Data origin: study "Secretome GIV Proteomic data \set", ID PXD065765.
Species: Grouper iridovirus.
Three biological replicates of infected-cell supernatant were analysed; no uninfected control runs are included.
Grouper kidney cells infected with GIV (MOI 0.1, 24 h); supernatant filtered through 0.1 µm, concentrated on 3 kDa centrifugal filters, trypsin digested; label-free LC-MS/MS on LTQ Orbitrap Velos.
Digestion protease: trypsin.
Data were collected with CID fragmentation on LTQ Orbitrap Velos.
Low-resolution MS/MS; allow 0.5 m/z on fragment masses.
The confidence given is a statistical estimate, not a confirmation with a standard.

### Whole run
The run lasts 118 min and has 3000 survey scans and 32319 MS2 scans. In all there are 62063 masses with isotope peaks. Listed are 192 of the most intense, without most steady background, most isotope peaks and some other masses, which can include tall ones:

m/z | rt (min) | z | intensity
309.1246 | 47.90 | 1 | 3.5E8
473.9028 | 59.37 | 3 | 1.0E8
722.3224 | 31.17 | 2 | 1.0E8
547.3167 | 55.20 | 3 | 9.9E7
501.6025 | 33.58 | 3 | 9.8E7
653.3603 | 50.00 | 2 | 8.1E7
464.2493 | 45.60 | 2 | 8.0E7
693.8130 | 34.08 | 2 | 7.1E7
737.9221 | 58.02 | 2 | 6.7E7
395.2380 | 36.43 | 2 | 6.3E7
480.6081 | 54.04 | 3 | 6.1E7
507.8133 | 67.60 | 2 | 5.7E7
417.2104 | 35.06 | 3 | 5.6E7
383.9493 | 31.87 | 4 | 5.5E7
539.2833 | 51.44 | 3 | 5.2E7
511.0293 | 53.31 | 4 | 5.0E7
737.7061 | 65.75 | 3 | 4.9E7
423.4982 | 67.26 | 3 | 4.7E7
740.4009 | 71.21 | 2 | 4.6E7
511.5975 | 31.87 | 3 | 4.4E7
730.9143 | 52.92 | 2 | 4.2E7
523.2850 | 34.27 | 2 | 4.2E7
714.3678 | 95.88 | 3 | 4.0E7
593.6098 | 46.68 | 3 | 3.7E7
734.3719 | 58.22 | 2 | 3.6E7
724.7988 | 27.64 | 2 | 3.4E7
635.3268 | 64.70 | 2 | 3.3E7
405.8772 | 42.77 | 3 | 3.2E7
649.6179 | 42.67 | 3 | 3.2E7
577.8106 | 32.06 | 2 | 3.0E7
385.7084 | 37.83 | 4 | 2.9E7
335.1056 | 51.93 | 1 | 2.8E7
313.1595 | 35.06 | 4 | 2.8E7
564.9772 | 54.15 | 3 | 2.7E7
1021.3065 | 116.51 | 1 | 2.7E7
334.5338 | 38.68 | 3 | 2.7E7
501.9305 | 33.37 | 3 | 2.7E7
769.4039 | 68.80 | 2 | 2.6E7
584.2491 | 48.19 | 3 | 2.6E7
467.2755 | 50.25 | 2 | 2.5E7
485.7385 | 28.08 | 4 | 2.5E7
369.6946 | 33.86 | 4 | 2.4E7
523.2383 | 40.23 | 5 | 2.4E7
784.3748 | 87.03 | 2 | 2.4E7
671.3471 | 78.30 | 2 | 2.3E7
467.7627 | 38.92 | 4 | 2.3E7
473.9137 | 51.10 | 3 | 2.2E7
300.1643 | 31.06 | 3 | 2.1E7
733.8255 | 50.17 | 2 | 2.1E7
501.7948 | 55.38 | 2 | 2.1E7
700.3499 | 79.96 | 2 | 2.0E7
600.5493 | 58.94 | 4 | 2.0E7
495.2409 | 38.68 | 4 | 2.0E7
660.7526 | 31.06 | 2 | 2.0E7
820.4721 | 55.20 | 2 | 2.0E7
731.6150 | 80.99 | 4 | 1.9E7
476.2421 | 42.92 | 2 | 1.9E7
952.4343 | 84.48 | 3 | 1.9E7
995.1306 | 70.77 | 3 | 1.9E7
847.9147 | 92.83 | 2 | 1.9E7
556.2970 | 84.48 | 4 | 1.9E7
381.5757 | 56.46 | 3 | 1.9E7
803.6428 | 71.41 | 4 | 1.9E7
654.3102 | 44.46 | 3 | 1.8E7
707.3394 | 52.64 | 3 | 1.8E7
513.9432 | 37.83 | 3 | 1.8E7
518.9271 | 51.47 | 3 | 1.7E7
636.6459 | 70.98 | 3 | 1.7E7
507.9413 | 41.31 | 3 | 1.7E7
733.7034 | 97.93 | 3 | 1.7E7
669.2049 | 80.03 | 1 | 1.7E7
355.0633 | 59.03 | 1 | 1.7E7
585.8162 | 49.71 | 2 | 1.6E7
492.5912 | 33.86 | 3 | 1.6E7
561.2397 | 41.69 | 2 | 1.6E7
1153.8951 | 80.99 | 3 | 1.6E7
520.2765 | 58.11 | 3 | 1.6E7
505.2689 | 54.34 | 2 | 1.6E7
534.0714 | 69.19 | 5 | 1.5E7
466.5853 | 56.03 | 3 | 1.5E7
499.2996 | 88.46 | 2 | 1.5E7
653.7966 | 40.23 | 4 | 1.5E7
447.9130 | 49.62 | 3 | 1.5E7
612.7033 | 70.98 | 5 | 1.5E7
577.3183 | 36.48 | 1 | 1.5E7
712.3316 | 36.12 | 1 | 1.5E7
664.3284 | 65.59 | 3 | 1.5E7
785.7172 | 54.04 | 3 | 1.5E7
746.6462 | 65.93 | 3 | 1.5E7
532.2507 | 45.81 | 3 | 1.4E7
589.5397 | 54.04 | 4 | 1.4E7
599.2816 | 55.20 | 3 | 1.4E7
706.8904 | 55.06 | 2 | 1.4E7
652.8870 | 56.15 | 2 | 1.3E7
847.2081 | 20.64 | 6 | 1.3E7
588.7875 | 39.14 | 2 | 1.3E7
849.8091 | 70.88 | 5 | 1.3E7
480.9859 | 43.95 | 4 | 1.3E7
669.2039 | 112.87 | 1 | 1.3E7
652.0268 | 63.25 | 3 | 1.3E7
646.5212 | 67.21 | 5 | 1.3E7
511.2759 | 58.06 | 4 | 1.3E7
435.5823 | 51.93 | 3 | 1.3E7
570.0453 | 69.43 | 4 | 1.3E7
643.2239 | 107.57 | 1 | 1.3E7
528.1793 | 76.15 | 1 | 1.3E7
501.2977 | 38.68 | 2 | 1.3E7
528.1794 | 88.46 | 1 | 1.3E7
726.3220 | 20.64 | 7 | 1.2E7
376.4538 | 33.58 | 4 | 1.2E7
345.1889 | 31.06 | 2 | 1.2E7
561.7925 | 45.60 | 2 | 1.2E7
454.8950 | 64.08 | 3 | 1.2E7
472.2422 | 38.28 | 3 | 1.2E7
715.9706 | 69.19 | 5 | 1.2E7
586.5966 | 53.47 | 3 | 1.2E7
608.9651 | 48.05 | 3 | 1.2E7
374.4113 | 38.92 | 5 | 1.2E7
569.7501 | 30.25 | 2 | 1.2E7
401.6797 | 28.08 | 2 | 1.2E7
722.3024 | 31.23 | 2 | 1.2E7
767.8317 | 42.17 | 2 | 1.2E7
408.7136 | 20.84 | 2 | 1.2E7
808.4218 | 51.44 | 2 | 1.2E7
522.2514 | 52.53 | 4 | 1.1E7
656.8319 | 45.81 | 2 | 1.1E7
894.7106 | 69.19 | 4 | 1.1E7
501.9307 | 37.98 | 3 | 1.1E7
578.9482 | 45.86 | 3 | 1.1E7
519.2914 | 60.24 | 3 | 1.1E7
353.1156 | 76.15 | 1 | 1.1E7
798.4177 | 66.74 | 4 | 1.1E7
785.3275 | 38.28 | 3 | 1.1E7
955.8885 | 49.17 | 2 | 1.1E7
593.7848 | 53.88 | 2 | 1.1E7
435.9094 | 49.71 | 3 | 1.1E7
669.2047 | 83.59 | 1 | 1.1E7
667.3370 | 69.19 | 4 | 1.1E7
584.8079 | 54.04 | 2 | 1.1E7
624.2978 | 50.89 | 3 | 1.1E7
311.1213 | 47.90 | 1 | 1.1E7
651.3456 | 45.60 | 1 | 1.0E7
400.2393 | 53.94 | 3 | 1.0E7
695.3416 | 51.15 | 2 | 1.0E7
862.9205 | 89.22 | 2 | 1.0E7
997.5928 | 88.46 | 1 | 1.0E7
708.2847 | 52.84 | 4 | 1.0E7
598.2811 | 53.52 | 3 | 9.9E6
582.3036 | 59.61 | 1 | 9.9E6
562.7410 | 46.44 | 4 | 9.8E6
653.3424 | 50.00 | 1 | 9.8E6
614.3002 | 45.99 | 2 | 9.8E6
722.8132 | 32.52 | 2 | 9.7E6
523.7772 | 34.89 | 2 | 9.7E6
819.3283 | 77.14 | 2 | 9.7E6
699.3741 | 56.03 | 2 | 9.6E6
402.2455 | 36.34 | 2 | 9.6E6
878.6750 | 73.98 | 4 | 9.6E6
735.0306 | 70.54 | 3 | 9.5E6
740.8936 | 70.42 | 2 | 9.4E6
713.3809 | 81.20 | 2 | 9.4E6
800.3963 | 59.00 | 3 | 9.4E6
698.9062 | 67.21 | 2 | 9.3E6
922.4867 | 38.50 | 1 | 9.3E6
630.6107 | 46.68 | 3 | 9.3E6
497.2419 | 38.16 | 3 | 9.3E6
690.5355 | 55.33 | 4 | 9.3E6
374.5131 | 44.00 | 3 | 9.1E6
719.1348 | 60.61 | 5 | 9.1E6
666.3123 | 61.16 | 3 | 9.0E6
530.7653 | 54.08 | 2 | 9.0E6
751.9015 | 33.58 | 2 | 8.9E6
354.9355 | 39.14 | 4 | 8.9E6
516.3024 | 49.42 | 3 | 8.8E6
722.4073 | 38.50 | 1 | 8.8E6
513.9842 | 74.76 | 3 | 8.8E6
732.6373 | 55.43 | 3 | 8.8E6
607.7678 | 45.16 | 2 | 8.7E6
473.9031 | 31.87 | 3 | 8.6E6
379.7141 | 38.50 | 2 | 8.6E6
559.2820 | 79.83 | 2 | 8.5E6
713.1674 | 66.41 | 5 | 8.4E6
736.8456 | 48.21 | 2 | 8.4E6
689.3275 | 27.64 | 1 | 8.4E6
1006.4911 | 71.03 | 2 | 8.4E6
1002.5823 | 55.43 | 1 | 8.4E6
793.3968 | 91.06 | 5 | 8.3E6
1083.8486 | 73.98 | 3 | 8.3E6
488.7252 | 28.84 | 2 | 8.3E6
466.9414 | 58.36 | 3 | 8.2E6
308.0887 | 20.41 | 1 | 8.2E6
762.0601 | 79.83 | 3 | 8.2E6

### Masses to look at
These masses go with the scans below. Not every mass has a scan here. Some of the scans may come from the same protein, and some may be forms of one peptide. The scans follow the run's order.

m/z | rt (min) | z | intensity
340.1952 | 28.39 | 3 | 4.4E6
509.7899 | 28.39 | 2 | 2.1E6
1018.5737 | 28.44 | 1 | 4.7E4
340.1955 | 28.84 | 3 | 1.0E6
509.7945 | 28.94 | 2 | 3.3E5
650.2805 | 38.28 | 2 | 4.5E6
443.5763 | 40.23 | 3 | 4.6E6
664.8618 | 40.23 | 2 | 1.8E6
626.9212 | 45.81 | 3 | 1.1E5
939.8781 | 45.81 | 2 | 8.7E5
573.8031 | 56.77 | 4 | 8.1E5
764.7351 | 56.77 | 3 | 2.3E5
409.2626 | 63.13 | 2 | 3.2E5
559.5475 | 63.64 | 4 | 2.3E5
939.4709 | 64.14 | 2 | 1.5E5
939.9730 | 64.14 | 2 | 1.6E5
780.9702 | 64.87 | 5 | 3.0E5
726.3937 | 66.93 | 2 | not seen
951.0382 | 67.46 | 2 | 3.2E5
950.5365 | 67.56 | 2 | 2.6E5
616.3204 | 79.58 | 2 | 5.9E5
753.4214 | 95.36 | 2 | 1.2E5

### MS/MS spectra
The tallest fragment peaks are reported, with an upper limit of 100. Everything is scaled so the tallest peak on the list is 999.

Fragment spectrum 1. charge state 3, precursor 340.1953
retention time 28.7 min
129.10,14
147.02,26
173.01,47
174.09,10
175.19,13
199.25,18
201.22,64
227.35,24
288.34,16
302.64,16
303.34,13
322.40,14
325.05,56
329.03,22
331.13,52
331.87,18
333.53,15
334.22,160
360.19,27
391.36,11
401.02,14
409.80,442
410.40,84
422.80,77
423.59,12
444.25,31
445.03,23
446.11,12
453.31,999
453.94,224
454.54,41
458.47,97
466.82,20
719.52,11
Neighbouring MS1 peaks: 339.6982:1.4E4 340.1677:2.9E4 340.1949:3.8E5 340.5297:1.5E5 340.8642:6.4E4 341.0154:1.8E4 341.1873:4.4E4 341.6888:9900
Putative peptide: ISVDKETVK
P(correct): 99%
From: Ig-like domain-containing protein (GIV14, Q5GAK2)
Peak annotations:
147.02	y1
360.19	y6^2+
409.80	y7^2+
453.31	y8^2+
201.22	b2
444.25	y8-H2O^2+
173.01	a2
334.22	precursor-H2O^3+

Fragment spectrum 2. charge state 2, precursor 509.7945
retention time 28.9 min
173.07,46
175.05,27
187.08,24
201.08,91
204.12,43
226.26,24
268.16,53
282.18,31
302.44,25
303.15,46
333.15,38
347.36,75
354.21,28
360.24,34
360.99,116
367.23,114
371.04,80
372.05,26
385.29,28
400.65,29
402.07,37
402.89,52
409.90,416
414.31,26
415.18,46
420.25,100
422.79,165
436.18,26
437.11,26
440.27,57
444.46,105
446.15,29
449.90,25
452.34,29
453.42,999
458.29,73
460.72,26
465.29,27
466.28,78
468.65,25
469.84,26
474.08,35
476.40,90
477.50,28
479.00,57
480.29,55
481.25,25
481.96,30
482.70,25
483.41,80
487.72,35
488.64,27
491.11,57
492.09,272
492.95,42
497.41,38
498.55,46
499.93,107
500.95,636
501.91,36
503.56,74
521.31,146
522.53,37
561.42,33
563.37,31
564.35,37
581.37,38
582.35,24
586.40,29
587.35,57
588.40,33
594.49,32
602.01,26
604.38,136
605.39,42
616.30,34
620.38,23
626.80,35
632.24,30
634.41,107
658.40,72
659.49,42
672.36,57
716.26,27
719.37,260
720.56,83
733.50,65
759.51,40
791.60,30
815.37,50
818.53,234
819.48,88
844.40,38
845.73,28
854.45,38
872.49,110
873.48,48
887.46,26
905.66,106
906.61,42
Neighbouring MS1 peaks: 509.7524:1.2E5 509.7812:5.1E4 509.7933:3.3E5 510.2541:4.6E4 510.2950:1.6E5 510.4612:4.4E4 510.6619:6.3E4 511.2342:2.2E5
The same neutral mass as scan 1, in a different charge state and at about the same time. Recurring here: that scan's b2, y7^2+ and y8^2+.
Putative peptide: ISVDKETVK
P(correct): 99%
From: Ig-like domain-containing protein (GIV14, Q5GAK2)
Peak annotations:
347.36	y3
476.40	y4
604.38	y5
719.37	y6
818.53	y7
409.90	y7^2+
905.66	y8
453.42	y8^2+
201.08	b2
415.18	b4
672.36	b6
872.49	b8
458.29	y4-H2O
586.40	y5-H2O
444.46	y8-H2O^2+
282.18	b3-H2O
173.07	a2
500.95	precursor-H2O^2+
477.50	y4 iso1
605.39	y5 iso1
720.56	y6 iso1
819.48	y7 iso1
873.48	b8 iso1
906.61	y8 iso1

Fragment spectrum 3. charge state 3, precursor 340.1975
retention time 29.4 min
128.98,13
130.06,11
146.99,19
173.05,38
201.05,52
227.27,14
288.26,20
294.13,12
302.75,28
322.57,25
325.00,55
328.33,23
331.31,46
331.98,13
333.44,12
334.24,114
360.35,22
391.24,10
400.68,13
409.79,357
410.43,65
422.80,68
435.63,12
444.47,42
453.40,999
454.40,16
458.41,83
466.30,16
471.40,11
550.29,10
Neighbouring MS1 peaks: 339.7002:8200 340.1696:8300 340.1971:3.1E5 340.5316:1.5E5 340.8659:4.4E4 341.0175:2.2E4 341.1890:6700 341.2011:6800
Same neutral mass as scan 2, at another charge and at about the same time. The peaks in common include that scan's b2, y7^2+ and y8^2+.
Putative peptide: ISVDKETVK
P(correct): 99%
From: Ig-like domain-containing protein (GIV14, Q5GAK2)
Peak annotations:
360.35	y6^2+
409.79	y7^2+
453.40	y8^2+
201.05	b2
458.41	y4-H2O
173.05	a2
334.24	precursor-H2O^3+

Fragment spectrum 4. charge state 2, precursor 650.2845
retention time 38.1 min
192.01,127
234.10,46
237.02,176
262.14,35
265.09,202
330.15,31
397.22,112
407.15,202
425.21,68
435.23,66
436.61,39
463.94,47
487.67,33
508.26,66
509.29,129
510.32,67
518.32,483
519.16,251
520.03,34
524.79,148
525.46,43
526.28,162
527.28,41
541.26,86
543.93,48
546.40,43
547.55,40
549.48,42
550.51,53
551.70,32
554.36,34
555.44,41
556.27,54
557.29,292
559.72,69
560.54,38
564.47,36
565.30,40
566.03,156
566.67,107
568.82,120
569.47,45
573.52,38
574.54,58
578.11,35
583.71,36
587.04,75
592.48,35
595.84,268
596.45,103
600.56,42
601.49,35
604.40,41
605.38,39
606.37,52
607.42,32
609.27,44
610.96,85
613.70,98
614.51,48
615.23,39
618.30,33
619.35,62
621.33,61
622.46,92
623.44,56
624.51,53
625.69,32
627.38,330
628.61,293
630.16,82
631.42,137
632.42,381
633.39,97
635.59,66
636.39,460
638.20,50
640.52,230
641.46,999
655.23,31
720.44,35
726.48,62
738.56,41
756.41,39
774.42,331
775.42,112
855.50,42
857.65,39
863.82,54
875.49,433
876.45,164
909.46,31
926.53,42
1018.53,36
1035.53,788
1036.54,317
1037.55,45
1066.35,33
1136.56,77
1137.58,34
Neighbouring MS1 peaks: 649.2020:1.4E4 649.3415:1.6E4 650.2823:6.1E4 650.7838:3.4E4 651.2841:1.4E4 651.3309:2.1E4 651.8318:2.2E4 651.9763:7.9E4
Putative peptide: YTC(+57.02)TFTEYSK
P(correct): 99%
From: Ig-like domain-containing protein (GIV14, Q5GAK2)
Peak annotations:
627.38	y5
774.42	y6
875.49	y7
1035.53	y8
518.32	y8^2+
1136.56	y9
568.82	y9^2+
265.09	b2
425.21	b3
609.27	y5-H2O
1018.53	y8-NH3
407.15	b3-H2O
655.23	b5-H2O
397.22	a3 or y3
509.29	y4-NH3 or y8-H2O^2+
526.28	b4 or y4
641.46	precursor-H2O^2+
775.42	y6 iso1
876.45	y7 iso1
1036.54	y8 iso1
1137.58	y9 iso1

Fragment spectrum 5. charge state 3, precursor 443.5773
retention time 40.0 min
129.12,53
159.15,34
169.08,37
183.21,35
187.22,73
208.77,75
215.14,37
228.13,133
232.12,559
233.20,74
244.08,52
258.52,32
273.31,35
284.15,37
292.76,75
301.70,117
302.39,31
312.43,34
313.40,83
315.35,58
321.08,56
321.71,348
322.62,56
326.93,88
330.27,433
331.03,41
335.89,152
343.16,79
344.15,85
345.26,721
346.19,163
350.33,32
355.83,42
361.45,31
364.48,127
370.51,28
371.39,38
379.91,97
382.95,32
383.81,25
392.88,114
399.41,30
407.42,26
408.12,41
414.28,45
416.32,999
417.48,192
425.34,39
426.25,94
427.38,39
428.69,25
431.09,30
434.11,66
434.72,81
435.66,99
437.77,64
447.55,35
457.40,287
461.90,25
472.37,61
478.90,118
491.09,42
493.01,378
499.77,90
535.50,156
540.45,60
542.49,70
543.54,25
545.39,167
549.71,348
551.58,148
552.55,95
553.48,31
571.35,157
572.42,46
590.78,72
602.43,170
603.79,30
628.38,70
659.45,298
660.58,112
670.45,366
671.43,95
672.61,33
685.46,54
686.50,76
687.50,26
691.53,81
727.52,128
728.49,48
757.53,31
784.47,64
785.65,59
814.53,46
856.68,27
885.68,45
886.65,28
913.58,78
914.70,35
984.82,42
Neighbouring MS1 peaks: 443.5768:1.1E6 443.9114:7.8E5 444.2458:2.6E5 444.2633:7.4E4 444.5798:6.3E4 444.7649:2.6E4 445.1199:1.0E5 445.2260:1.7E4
Putative peptide: VKVDEVGGEALGR
P(correct): 99%
From: Hemoglobin fetal subunit beta (P02081, Bos taurus) (or a close relative), a common contaminant
Peak annotations:
232.12	y2
345.26	y3
416.32	y4
545.39	y5
602.43	y6
301.70	y6^2+
659.45	y7
330.27	y7^2+
379.91	y8^2+
551.58	y11^2+
228.13	b2
571.35	b5
670.45	b6
335.89	b6^2+
727.52	b7
364.48	b7^2+
784.47	b8
392.88	b8^2+
913.58	b9
457.40	b9^2+
493.01	b10^2+
549.71	b11^2+
215.14	y2-NH3
425.34	b4-NH3
326.93	b6-H2O^2+
417.48	y4 iso1
572.42	b5 iso1
660.58	y7 iso1
671.43	b6 iso1
728.49	b7 iso1
914.70	b9 iso1

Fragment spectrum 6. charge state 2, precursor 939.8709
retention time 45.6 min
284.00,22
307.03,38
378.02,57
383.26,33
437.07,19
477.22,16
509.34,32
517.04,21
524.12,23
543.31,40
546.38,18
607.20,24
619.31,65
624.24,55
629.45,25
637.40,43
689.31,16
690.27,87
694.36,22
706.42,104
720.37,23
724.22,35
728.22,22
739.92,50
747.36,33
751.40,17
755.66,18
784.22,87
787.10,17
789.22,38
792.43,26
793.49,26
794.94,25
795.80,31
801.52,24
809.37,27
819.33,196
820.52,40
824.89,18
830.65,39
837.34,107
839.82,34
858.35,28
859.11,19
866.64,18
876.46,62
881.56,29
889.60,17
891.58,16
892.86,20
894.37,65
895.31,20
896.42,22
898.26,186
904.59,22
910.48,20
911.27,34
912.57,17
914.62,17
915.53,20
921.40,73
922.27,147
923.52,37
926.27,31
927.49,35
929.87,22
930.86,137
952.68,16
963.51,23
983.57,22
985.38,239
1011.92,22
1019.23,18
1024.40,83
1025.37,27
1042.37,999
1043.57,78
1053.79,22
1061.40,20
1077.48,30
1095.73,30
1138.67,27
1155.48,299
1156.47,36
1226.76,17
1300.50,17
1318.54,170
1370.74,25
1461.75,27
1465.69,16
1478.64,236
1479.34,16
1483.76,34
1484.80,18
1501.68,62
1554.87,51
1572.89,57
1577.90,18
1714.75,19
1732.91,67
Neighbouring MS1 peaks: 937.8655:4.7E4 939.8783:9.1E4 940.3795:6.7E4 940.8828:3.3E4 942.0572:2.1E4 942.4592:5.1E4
Putative peptide: AETVC(+57.02)YLGSNC(+57.02)DMAC(+57.02)K
P(correct): 90%
From: Ig-like domain-containing protein (GIV14, Q5GAK2)
Peak annotations:
307.03	y2
378.02	y3
509.34	y4
624.24	y5
784.22	y6
898.26	y7
985.38	y8
1042.37	y9
1155.48	y10
1318.54	y11
1478.64	y12
739.92	y12^2+
839.82	y14^2+
904.59	y15^2+
724.22	b6
837.34	b7
894.37	b8
1501.68	b13
607.20	y5-NH3
1024.40	y9-H2O
284.00	b3-H2O
383.26	b4-H2O
543.31	b5-H2O
706.42	b6-H2O
819.33	b7-H2O
876.46	b8-H2O
963.51	b9-H2O
1077.48	b10-H2O
809.37	a7
930.86	precursor-H2O^2+
820.52	b7-H2O iso1
895.31	b8 iso1
1043.57	y9 iso1
1156.47	y10 iso1

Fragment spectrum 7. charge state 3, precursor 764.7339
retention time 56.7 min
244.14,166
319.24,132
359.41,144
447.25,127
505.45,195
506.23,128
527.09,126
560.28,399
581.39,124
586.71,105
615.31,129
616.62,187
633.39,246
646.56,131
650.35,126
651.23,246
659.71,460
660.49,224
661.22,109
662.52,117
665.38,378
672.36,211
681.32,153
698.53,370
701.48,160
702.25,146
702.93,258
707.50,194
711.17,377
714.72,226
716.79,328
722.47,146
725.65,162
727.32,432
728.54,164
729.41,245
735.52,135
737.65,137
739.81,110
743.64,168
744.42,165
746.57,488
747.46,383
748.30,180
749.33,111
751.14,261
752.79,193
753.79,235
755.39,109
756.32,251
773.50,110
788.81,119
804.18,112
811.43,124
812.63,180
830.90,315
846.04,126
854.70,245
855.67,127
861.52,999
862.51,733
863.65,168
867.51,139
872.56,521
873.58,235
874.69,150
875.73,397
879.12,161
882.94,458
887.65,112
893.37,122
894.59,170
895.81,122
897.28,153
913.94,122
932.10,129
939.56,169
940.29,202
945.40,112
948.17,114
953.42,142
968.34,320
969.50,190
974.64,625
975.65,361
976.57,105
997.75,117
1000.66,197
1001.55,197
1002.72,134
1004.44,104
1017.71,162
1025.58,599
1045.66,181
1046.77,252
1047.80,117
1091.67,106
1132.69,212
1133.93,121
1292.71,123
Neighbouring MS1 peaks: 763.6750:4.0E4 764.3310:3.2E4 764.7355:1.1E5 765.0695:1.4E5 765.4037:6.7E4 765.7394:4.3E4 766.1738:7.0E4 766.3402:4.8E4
Against scan 2, the neutral mass is about 1273.61 Da heavier. Shared peaks include that scan's b6 and b8. Shifted by that mass, divided by the ion's charge: scan 2's y7^2+ to 1046.77 (y18^2+ here).
Putative peptide: ISVDKETVKC(+57.02)SAIVEQFNPK
P(correct): 99%
From: Ig-like domain-containing protein (GIV14, Q5GAK2)
Peak annotations:
244.14	y2
505.45	y4
633.39	y5
861.52	y7
974.64	y8
1045.66	y9
1132.69	y10
1292.71	y11
711.17	y12^2+
875.73	y15^2+
939.56	y16^2+
665.38	y17^3+
1046.77	y18^2+
727.32	y19^3+
672.36	b6
773.50	b7
872.56	b8
1000.66	b9
659.71	b12^2+
716.79	b13^2+
830.90	b15^2+
894.59	b16^2+
968.34	b17^2+
873.58	b8 iso1
975.65	y8 iso1

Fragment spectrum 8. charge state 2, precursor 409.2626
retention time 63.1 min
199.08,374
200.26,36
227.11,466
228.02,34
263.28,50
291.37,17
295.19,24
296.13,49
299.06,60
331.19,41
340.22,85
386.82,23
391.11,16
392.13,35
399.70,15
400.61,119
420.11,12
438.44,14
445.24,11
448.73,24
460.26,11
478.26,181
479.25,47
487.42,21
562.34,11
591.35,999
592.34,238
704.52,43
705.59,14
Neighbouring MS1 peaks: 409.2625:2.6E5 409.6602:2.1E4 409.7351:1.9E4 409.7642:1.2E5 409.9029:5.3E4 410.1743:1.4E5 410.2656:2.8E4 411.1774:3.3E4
Putative peptide: LLIFSPK
P(correct): 98%
From: Ig-like domain-containing protein (GIV14, Q5GAK2)
Peak annotations:
331.19	y3
478.26	y4
591.35	y5
296.13	y5^2+
704.52	y6
227.11	b2
340.22	b3
487.42	b4
460.26	y4-H2O
199.08	a2
479.25	y4 iso1
592.34	y5 iso1
705.59	y6 iso1

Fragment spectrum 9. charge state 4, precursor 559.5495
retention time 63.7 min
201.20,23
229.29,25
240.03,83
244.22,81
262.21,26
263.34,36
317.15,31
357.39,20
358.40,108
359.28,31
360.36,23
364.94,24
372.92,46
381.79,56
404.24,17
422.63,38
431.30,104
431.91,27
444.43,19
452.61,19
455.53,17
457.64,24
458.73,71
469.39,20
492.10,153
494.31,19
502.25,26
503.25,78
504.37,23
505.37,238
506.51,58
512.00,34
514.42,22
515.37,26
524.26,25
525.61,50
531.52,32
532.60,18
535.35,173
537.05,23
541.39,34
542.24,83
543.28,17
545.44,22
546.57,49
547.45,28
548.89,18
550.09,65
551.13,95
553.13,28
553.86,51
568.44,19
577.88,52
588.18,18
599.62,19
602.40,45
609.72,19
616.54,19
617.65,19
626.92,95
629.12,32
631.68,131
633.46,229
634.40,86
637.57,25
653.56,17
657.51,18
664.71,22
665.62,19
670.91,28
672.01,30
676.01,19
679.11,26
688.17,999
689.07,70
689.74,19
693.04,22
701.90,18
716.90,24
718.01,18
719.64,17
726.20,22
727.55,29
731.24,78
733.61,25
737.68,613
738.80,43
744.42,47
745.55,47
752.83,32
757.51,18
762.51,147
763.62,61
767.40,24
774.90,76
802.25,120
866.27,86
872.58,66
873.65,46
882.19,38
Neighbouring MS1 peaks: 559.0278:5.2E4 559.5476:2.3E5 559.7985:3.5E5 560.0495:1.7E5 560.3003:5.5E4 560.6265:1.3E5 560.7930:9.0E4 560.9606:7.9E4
Compared with scan 7, the neutral mass is about 57.01 Da lighter. Recurring here: that scan's b8, y2, y4 and y5. Moved by the same mass, divided by the ion's charge: that scan's b12^2+ to 631.68, b13^2+ to 688.17, b15^2+ to 802.25, b16^2+ to 866.27.
Putative peptide: ISVDKETVKCSAIVEQFNPK
P(correct): 99%
From: Ig-like domain-containing protein (GIV14, Q5GAK2)
Peak annotations:
244.22	y2
358.40	y3
505.37	y4
633.46	y5
762.51	y6
431.30	y7^2+
201.20	b2
872.58	b8
631.68	b12^2+
688.17	b13^2+
737.68	b14^2+
802.25	b15^2+
535.35	b15^3+
866.27	b16^2+
626.92	b17^3+
744.42	y6-H2O
492.10	b14^3+ or b9-H2O^2+
359.28	y3 iso1
506.51	y4 iso1
634.40	y5 iso1
763.62	y6 iso1
873.65	b8 iso1

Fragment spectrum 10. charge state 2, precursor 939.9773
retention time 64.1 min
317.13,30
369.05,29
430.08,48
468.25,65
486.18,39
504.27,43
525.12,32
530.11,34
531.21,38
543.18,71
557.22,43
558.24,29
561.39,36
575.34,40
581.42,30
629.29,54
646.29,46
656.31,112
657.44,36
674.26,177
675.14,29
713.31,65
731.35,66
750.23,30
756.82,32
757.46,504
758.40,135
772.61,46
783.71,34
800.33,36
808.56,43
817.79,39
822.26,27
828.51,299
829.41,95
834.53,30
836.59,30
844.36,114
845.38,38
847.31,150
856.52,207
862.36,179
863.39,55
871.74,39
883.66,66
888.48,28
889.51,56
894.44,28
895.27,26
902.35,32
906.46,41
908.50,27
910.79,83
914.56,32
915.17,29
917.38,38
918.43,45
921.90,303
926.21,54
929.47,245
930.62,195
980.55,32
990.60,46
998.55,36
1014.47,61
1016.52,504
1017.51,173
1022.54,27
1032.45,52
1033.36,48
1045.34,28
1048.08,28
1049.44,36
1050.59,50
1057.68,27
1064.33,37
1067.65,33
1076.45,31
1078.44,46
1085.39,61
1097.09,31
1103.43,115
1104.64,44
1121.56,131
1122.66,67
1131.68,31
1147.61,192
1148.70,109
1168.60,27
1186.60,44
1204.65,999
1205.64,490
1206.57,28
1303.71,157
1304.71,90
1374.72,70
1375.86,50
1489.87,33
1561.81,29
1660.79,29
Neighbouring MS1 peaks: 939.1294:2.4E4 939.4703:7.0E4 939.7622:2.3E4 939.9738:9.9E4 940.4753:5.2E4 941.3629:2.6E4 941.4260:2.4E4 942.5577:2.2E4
Putative peptide: LMGSDAVGMSTAPETIVAK with an M+1 precursor
P(correct): 99%
From: purine-nucleoside phosphorylase (GIV43, Q5YBA4)
Peak annotations:
317.13	y3
757.46	y7
828.51	y8
929.47	y9
1016.52	y10
1147.61	y11
1204.65	y12
1303.71	y13
1374.72	y14
1489.87	y15
504.27	b5
575.34	b6
674.26	b7
731.35	b8
862.36	b9
1050.59	b11
1121.56	b12
1561.81	b16
1660.79	b17
998.55	y10-H2O
1186.60	y12-H2O
486.18	b5-H2O
557.22	b6-H2O
656.31	b7-H2O
713.31	b8-H2O
844.36	b9-H2O
1032.45	b11-H2O
1103.43	b12-H2O
646.29	a7
657.44	b7-H2O iso1
675.14	b7 iso1
758.40	y7 iso1
829.41	y8 iso1
845.38	b9-H2O iso1
863.39	b9 iso1
1017.51	y10 iso1
1122.66	b12 iso1
1148.70	y11 iso1
1205.64	y12 iso1
1304.71	y13 iso1
1375.86	y14 iso1

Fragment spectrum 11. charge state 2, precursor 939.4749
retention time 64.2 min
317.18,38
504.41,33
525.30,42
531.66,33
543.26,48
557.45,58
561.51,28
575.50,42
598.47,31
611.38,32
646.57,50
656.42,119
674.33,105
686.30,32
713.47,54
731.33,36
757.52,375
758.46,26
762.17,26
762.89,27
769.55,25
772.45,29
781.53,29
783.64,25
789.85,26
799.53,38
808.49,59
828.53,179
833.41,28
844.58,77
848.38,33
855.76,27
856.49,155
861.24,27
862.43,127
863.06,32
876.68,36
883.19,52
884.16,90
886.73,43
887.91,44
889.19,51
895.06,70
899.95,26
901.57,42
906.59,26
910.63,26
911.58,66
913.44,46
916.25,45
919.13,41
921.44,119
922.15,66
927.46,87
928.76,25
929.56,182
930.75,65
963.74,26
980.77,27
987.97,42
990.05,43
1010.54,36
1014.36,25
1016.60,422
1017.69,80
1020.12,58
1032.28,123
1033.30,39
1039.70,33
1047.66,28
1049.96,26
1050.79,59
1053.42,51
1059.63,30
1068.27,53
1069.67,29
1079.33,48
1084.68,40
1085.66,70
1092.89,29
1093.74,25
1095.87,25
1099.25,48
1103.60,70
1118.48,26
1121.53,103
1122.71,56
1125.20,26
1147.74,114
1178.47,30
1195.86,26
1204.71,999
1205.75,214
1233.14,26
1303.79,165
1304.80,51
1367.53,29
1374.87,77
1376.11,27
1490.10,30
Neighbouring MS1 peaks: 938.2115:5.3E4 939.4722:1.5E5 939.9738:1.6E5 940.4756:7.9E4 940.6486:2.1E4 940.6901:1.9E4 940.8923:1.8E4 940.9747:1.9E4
Putative peptide: LMGSDAVGMSTAPETIVAK
P(correct): 99%
From: purine-nucleoside phosphorylase (GIV43, Q5YBA4)
Peak annotations:
317.18	y3
757.52	y7
828.53	y8
929.56	y9
1016.60	y10
1147.74	y11
1204.71	y12
1303.79	y13
1374.87	y14
504.41	b5
674.33	b7
731.33	b8
862.43	b9
1121.53	b12
911.58	y9-H2O
656.42	b7-H2O
713.47	b8-H2O
1103.60	b12-H2O
921.44	a10
758.46	y7 iso1
930.75	y9 iso1
1017.69	y10 iso1
1122.71	b12 iso1
1205.75	y12 iso1
1304.80	y13 iso1

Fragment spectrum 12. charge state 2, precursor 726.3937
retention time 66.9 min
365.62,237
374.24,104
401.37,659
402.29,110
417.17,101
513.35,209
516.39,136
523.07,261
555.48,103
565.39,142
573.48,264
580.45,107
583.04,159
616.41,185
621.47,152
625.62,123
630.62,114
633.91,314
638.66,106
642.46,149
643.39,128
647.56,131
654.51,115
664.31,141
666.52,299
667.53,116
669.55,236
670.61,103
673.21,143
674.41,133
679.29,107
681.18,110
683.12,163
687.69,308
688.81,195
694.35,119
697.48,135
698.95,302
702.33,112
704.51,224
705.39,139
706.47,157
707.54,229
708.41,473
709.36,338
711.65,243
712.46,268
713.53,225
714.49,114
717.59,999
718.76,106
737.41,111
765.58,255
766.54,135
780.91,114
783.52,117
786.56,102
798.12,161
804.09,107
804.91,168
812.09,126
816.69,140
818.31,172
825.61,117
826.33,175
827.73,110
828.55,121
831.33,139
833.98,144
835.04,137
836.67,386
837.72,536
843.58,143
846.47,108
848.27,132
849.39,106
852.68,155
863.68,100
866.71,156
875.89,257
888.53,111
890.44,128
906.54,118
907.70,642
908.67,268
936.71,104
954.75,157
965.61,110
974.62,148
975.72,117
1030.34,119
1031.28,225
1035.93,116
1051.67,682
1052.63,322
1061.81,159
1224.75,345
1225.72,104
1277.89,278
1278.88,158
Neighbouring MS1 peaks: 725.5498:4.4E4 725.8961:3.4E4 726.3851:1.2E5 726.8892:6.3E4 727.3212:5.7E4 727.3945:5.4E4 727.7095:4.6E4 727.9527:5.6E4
Putative peptide: SAEEKAAVTSLFAK
P(correct): 99%
From: Hemoglobin fetal subunit beta (P02081, Bos taurus) (or a close relative), a common contaminant
Peak annotations:
666.52	y6
765.58	y7
836.67	y8
907.70	y9
616.41	b6
786.56	b8
974.62	b10
717.59	precursor-H2O^2+
667.53	y6 iso1
766.54	y7 iso1
908.67	y9 iso1
975.72	b10 iso1

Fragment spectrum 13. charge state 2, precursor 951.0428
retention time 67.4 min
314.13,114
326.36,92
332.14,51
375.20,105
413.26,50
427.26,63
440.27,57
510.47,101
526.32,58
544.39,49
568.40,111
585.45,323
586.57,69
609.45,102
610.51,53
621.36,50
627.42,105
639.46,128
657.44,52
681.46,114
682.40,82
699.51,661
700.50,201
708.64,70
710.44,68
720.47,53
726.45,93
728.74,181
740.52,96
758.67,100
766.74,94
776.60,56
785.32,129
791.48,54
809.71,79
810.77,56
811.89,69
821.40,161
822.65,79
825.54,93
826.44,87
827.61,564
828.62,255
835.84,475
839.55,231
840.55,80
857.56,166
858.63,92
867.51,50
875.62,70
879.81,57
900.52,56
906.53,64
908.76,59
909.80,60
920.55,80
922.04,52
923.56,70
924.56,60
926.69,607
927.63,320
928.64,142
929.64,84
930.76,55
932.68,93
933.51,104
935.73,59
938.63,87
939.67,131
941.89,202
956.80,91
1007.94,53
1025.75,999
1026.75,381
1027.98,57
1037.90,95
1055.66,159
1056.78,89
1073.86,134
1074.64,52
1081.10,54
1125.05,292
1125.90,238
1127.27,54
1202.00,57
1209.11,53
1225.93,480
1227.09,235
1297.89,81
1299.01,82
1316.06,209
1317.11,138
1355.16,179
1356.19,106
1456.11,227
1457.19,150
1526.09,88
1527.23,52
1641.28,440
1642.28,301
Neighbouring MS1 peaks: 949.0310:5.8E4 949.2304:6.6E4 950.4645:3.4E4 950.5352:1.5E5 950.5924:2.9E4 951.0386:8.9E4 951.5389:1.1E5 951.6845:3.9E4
Putative peptide: TETITETVVVKNPIDLK with an M+1 precursor
P(correct): 99%
From: Ig-like domain-containing protein (GIV14, Q5GAK2)
Peak annotations:
375.20	y3
585.45	y5
699.51	y6
827.61	y7
926.69	y8
1025.75	y9
1125.05	y10
1225.93	y11
1355.16	y12
1456.11	y13
728.74	y13^2+
785.32	y14^2+
835.84	y15^2+
332.14	b3
776.60	b7
875.62	b8
1073.86	b10
1202.00	b11
1316.06	b12
1526.09	b14
1641.28	b15
568.40	y5-NH3
681.46	y6-H2O
809.71	y7-H2O
908.76	y8-H2O
909.80	y8-NH3
314.13	b3-H2O
427.26	b4-H2O
657.44	b6-H2O
758.67	b7-H2O
857.56	b8-H2O
1055.66	b10-H2O
1297.89	b12-H2O
941.89	precursor-H2O^2+
586.57	y5 iso1
700.50	y6 iso1
828.62	y7 iso1
858.63	b8-H2O iso1
927.63	y8 iso1
1026.75	y9 iso1
1056.78	b10-H2O iso1
1125.90	y10 iso1
1227.09	y11 iso1
1317.11	b12 iso1
1356.19	y12 iso1
1457.19	y13 iso1
1527.23	b14 iso1
1642.28	b15 iso1

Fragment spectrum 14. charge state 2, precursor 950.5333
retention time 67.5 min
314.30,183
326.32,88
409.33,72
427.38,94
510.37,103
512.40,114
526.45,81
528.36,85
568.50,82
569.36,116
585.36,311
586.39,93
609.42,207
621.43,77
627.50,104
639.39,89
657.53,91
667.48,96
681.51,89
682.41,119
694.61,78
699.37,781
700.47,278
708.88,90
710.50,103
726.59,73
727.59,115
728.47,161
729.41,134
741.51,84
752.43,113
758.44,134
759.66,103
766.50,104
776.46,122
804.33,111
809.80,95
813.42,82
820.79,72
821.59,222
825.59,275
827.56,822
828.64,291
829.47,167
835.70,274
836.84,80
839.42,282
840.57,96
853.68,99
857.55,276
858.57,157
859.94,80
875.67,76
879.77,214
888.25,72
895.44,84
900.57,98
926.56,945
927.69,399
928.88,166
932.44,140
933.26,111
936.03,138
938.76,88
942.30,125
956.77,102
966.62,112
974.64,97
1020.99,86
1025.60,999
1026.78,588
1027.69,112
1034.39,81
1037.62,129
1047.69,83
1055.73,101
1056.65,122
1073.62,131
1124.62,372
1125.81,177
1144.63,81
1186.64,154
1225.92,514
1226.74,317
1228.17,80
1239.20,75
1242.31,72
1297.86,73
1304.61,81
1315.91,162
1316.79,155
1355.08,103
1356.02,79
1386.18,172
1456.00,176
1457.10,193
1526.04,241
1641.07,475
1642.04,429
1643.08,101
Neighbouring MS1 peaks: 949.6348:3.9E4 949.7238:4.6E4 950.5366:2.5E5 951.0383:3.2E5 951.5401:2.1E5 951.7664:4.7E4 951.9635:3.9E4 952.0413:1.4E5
Putative peptide: TETITETVVVKNPIDLK
P(correct): 99%
From: Ig-like domain-containing protein (GIV14, Q5GAK2)
Peak annotations:
585.36	y5
699.37	y6
827.56	y7
926.56	y8
1025.60	y9
1124.62	y10
1225.92	y11
1456.00	y13
728.47	y13^2+
835.70	y15^2+
776.46	b7
875.67	b8
974.64	b9
1073.62	b10
1526.04	b14
1641.07	b15
682.41	y6-NH3
528.36	b5-H2O
758.44	b7-H2O
1297.86	b12-H2O
586.39	y5 iso1
700.47	y6 iso1
828.64	y7 iso1
927.69	y8 iso1
1026.78	y9 iso1
1125.81	y10 iso1
1226.74	y11 iso1
1457.10	y13 iso1
1642.04	b15 iso1

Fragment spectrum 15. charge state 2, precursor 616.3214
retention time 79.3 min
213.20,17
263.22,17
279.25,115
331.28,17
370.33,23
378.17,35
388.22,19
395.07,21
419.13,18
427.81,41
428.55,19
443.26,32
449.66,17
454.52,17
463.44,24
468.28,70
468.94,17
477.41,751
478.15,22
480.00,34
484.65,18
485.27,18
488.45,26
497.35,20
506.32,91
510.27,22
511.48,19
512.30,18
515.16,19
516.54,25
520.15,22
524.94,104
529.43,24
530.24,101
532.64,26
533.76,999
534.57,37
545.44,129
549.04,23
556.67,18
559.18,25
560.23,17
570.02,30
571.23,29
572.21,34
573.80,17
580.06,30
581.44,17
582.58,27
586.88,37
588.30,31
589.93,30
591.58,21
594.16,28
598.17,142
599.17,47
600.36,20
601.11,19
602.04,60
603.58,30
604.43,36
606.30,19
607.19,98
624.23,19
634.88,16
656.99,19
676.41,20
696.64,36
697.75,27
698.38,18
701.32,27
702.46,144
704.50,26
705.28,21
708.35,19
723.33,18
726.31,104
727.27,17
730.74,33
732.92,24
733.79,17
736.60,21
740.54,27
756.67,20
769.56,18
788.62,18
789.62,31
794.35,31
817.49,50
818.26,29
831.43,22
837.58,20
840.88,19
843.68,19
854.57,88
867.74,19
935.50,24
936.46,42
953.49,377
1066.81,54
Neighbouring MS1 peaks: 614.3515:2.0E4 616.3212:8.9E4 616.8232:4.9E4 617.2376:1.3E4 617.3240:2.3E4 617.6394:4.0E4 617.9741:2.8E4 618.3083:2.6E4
Putative peptide: QANESPVQVLF
P(correct): 99%
From: Ig-like domain-containing protein (GIV14, Q5GAK2)
Peak annotations:
279.25	y2
378.17	y3
506.32	y4
702.46	y6
789.62	y7
443.26	b4
530.24	b5
726.31	b7
854.57	b8
953.49	b9
935.50	b9-H2O
936.46	b9-NH3
607.19	precursor-H2O^2+
727.27	b7 iso1

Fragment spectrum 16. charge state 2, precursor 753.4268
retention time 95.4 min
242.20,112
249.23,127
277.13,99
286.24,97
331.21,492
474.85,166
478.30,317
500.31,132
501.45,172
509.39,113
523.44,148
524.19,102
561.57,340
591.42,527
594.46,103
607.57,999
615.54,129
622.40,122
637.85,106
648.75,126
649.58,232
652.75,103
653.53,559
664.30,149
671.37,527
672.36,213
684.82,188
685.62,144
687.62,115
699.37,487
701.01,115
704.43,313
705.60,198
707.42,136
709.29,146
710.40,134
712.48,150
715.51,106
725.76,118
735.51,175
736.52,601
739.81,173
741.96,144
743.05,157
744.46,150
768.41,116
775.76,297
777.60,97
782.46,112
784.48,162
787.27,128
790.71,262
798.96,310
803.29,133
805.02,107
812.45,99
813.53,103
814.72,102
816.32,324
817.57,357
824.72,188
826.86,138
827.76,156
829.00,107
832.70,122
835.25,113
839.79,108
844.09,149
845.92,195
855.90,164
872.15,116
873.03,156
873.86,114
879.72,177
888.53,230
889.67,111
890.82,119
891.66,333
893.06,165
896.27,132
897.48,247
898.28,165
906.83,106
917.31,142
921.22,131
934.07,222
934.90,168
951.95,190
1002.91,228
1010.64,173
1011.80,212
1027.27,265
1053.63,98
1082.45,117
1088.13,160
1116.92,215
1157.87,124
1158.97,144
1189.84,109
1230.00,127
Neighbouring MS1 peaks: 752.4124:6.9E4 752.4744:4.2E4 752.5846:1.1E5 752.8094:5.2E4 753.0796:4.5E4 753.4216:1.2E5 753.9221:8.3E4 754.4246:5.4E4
Compared with scan 8, this peptide measures about 688.33 Da heavier. Shared peaks include that scan's y3, y4, y5 and y6.
Putative peptide: EFLNNALLIFSPK
P(correct): 99%
From: Ig-like domain-containing protein (GIV14, Q5GAK2)
Peak annotations:
331.21	y3
478.30	y4
591.42	y5
704.43	y6
817.57	y7
888.53	y8
615.54	y11^2+
277.13	b2
671.37	b6-H2O
784.48	b7-H2O
897.48	b8-H2O
1010.64	b9-H2O
249.23	a2
744.46	precursor-H2O^2+
889.67	y8 iso1
898.28	b8-H2O iso1

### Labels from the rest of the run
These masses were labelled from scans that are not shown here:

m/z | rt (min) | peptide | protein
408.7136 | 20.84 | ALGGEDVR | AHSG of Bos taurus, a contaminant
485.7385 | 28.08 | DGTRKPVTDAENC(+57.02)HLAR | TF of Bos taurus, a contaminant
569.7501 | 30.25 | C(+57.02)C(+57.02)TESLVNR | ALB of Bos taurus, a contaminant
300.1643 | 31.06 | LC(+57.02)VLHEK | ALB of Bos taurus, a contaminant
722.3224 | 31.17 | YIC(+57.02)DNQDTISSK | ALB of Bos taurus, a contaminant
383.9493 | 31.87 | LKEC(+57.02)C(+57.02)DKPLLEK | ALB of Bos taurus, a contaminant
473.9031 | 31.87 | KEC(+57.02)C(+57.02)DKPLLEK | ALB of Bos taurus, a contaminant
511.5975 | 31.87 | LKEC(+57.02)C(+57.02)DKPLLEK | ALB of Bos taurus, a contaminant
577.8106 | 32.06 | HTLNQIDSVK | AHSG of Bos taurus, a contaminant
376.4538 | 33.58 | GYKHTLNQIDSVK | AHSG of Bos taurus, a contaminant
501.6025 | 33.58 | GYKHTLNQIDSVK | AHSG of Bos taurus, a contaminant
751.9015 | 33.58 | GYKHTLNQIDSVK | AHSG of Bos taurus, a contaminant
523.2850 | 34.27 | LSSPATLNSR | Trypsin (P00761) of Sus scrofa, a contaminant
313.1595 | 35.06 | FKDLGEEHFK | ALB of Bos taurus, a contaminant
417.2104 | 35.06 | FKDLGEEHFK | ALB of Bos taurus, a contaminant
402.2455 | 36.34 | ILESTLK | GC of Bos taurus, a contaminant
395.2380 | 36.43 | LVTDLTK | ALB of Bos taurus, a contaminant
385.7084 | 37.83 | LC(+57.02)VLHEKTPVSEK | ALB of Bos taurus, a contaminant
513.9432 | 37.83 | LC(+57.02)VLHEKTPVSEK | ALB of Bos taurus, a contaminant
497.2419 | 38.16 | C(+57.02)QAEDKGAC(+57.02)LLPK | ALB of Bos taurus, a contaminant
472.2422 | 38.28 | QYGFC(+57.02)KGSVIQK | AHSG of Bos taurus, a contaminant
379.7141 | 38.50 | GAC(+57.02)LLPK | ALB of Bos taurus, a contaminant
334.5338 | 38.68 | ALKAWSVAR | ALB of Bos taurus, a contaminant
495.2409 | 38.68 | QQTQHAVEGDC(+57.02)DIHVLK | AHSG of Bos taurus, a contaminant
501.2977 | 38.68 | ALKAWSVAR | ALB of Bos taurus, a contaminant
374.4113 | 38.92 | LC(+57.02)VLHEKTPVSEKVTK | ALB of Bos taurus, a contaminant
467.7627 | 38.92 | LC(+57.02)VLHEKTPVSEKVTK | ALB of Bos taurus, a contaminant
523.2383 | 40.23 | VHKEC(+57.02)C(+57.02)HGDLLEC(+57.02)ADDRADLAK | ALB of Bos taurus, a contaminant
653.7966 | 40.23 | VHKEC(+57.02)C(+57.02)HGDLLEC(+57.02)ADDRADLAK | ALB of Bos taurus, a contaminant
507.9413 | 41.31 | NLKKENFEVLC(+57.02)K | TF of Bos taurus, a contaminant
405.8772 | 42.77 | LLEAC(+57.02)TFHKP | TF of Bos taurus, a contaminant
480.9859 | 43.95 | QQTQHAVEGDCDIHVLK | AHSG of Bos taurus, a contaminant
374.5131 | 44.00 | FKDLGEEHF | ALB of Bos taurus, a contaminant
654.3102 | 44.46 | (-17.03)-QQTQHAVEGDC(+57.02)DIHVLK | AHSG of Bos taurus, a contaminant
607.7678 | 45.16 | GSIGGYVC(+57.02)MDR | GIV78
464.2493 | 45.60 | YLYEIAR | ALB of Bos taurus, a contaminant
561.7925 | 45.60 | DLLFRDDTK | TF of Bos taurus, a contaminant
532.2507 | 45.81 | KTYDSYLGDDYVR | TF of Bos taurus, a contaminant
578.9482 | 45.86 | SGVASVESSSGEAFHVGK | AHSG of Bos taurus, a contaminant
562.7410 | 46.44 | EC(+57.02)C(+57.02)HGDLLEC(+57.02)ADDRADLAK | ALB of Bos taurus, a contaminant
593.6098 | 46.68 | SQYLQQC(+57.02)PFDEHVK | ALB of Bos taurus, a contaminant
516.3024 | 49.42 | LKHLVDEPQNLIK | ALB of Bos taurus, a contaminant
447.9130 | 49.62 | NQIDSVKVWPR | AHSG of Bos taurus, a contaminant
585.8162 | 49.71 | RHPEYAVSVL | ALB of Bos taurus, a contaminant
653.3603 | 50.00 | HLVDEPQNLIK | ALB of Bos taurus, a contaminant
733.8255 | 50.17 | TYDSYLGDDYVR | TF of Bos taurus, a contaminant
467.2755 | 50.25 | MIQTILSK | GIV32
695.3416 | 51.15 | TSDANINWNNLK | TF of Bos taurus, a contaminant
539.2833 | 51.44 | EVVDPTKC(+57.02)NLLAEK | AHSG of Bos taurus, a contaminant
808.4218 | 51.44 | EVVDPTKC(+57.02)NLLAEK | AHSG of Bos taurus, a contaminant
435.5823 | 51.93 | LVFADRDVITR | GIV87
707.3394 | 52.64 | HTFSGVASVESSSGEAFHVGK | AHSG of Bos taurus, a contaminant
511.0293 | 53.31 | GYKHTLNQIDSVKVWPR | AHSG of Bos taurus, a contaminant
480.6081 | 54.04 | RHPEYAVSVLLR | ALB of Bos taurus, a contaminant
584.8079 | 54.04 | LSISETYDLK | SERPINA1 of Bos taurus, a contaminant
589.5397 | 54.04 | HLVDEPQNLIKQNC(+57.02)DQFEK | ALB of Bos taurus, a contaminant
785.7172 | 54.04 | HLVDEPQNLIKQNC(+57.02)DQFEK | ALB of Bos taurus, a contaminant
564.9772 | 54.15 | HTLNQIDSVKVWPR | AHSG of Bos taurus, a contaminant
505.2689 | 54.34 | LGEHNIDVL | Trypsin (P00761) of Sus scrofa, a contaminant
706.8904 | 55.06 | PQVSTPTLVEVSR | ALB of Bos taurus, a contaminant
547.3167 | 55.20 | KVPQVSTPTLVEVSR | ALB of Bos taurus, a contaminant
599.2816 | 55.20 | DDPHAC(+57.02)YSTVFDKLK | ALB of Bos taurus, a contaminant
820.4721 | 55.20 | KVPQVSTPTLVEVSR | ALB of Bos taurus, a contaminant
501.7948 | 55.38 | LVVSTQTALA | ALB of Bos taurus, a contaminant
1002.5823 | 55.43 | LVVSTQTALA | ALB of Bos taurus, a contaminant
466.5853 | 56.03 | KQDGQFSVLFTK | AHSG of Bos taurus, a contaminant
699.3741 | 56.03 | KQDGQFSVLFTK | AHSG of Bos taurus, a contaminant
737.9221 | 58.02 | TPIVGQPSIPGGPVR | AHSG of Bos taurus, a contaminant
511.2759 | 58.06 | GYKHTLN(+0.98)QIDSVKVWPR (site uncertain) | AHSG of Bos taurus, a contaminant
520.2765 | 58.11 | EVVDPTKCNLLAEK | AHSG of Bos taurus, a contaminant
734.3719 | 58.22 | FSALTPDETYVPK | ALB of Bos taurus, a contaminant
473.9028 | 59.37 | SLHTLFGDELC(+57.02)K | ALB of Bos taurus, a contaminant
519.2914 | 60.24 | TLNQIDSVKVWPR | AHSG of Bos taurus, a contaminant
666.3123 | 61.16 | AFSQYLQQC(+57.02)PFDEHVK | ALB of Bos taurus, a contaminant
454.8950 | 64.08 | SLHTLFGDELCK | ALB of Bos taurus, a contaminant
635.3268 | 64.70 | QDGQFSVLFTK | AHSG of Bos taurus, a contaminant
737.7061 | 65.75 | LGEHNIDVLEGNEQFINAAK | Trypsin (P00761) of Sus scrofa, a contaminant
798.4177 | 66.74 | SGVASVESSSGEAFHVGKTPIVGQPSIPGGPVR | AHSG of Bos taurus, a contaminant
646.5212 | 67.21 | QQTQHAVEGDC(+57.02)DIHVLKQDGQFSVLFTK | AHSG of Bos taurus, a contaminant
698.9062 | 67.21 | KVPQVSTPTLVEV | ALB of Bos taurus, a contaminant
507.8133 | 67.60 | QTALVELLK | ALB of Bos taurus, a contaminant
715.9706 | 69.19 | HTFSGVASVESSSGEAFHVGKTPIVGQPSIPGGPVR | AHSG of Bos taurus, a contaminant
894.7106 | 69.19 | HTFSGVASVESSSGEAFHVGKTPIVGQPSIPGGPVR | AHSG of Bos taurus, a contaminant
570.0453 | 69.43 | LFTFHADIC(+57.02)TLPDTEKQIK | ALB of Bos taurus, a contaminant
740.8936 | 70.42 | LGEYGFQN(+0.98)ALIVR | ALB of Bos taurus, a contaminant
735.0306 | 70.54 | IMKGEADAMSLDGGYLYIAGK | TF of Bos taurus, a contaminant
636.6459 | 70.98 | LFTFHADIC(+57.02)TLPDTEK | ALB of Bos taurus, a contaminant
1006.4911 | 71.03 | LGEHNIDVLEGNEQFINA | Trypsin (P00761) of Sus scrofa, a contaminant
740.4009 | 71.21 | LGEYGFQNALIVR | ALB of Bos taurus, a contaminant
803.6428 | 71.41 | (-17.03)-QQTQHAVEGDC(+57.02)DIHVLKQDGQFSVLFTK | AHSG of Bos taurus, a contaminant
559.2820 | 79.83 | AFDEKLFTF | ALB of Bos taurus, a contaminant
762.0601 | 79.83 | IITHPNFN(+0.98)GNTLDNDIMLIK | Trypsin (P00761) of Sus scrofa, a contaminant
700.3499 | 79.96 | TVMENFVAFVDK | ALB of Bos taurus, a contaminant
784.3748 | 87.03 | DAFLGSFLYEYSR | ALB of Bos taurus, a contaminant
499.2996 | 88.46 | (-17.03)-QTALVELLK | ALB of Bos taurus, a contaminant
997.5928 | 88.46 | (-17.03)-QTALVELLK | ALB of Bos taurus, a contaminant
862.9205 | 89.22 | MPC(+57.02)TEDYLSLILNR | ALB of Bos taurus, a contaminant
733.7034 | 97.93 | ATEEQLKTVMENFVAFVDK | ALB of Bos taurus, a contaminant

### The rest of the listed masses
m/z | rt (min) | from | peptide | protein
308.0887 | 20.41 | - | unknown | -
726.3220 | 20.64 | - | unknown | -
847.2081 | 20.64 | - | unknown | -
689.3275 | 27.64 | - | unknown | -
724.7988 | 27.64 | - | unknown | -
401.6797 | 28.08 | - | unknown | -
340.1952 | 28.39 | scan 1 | ISVDKETVK | GIV14
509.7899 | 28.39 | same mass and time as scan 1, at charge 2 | ISVDKETVK | GIV14
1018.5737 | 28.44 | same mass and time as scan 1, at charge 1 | ISVDKETVK | GIV14
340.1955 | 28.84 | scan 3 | ISVDKETVK | GIV14
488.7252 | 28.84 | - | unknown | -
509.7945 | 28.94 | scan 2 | ISVDKETVK | GIV14
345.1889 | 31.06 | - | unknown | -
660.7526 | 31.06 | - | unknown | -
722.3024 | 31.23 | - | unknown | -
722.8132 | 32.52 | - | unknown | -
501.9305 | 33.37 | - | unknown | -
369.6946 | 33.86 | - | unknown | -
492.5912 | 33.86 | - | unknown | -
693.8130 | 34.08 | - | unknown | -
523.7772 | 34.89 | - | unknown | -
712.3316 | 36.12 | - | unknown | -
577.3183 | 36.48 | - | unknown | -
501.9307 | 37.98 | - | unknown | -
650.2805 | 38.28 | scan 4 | YTC(+57.02)TFTEYSK | GIV14
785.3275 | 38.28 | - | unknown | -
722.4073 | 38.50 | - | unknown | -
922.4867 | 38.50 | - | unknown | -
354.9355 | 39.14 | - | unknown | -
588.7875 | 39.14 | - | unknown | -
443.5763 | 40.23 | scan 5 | VKVDEVGGEALGR | Hemoglobin fetal subunit beta (P02081) of Bos taurus (or a close relative), a contaminant
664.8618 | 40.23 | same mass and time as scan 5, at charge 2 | VKVDEVGGEALGR | Hemoglobin fetal subunit beta (P02081) of Bos taurus (or a close relative), a contaminant
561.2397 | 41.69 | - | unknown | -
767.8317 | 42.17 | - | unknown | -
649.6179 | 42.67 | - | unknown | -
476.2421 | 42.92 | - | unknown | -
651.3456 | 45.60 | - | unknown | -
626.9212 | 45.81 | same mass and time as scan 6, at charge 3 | AETVC(+57.02)YLGSNC(+57.02)DMAC(+57.02)K | GIV14
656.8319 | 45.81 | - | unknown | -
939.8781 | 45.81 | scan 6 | AETVC(+57.02)YLGSNC(+57.02)DMAC(+57.02)K | GIV14
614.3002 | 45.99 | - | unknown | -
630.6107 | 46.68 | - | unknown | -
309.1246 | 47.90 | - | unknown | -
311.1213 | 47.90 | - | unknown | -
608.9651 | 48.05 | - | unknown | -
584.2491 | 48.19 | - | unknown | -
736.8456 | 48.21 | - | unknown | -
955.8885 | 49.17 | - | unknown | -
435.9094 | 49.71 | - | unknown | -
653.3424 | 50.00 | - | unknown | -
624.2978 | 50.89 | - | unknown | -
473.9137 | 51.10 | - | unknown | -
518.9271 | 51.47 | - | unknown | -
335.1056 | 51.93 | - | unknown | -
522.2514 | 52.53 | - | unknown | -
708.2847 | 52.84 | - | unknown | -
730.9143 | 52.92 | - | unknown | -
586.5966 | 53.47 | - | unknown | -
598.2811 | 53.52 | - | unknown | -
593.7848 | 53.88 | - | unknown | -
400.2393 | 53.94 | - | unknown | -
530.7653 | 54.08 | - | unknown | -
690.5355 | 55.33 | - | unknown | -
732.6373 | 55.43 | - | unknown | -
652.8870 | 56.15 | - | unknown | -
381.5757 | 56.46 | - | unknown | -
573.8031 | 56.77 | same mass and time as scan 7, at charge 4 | ISVDKETVKC(+57.02)SAIVEQFNPK | GIV14
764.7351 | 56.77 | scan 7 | ISVDKETVKC(+57.02)SAIVEQFNPK | GIV14
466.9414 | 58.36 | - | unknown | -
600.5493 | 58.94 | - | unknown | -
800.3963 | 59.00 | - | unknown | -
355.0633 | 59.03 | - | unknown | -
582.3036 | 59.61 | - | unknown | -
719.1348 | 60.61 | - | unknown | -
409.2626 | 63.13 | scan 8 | LLIFSPK | GIV14
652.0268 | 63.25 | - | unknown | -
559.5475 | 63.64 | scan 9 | ISVDKETVKCSAIVEQFNPK | GIV14
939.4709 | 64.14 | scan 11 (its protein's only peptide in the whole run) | LMGSDAVGMSTAPETIVAK | GIV43 (rests on one peptide)
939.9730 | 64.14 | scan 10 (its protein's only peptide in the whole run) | LMGSDAVGMSTAPETIVAK with an M+1 precursor | GIV43 (rests on one peptide)
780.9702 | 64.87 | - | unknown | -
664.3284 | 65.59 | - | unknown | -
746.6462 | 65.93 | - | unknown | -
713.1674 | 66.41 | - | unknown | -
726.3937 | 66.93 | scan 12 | SAEEKAAVTSLFAK | Hemoglobin fetal subunit beta (P02081) of Bos taurus (or a close relative), a contaminant
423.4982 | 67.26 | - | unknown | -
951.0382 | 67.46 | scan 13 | TETITETVVVKNPIDLK with an M+1 precursor | GIV14
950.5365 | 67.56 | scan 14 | TETITETVVVKNPIDLK | GIV14
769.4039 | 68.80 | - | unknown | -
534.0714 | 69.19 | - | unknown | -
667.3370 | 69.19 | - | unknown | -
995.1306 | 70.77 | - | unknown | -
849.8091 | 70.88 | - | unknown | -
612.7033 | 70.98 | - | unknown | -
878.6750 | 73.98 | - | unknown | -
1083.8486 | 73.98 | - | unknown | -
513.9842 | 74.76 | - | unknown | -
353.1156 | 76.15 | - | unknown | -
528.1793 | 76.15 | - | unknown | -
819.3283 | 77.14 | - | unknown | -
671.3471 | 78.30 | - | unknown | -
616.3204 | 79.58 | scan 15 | QANESPVQVLF | GIV14
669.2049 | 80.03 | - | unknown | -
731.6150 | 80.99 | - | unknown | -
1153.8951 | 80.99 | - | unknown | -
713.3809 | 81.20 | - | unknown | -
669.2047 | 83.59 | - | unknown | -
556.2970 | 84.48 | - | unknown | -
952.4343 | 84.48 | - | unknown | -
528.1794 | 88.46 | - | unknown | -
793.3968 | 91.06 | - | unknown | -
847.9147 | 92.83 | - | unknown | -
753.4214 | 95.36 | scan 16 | EFLNNALLIFSPK | GIV14
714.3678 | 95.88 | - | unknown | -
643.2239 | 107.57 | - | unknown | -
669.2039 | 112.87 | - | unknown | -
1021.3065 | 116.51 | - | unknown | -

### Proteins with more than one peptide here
- Scans 1, 2, 3, 4, 6, 7, 8, 9, 13, 14, 15 and 16: 8 peptides of Ig-like domain-containing protein (GIV14, Q5GAK2). These scans cover residues 19-34, 49-59, 82-94 and 101-147 of its 354 residues.
- Scans 5 and 12: 2 peptides of Hemoglobin fetal subunit beta (P02081, Bos taurus), a common contaminant. These scans cover residues 3-29 of its 145 residues.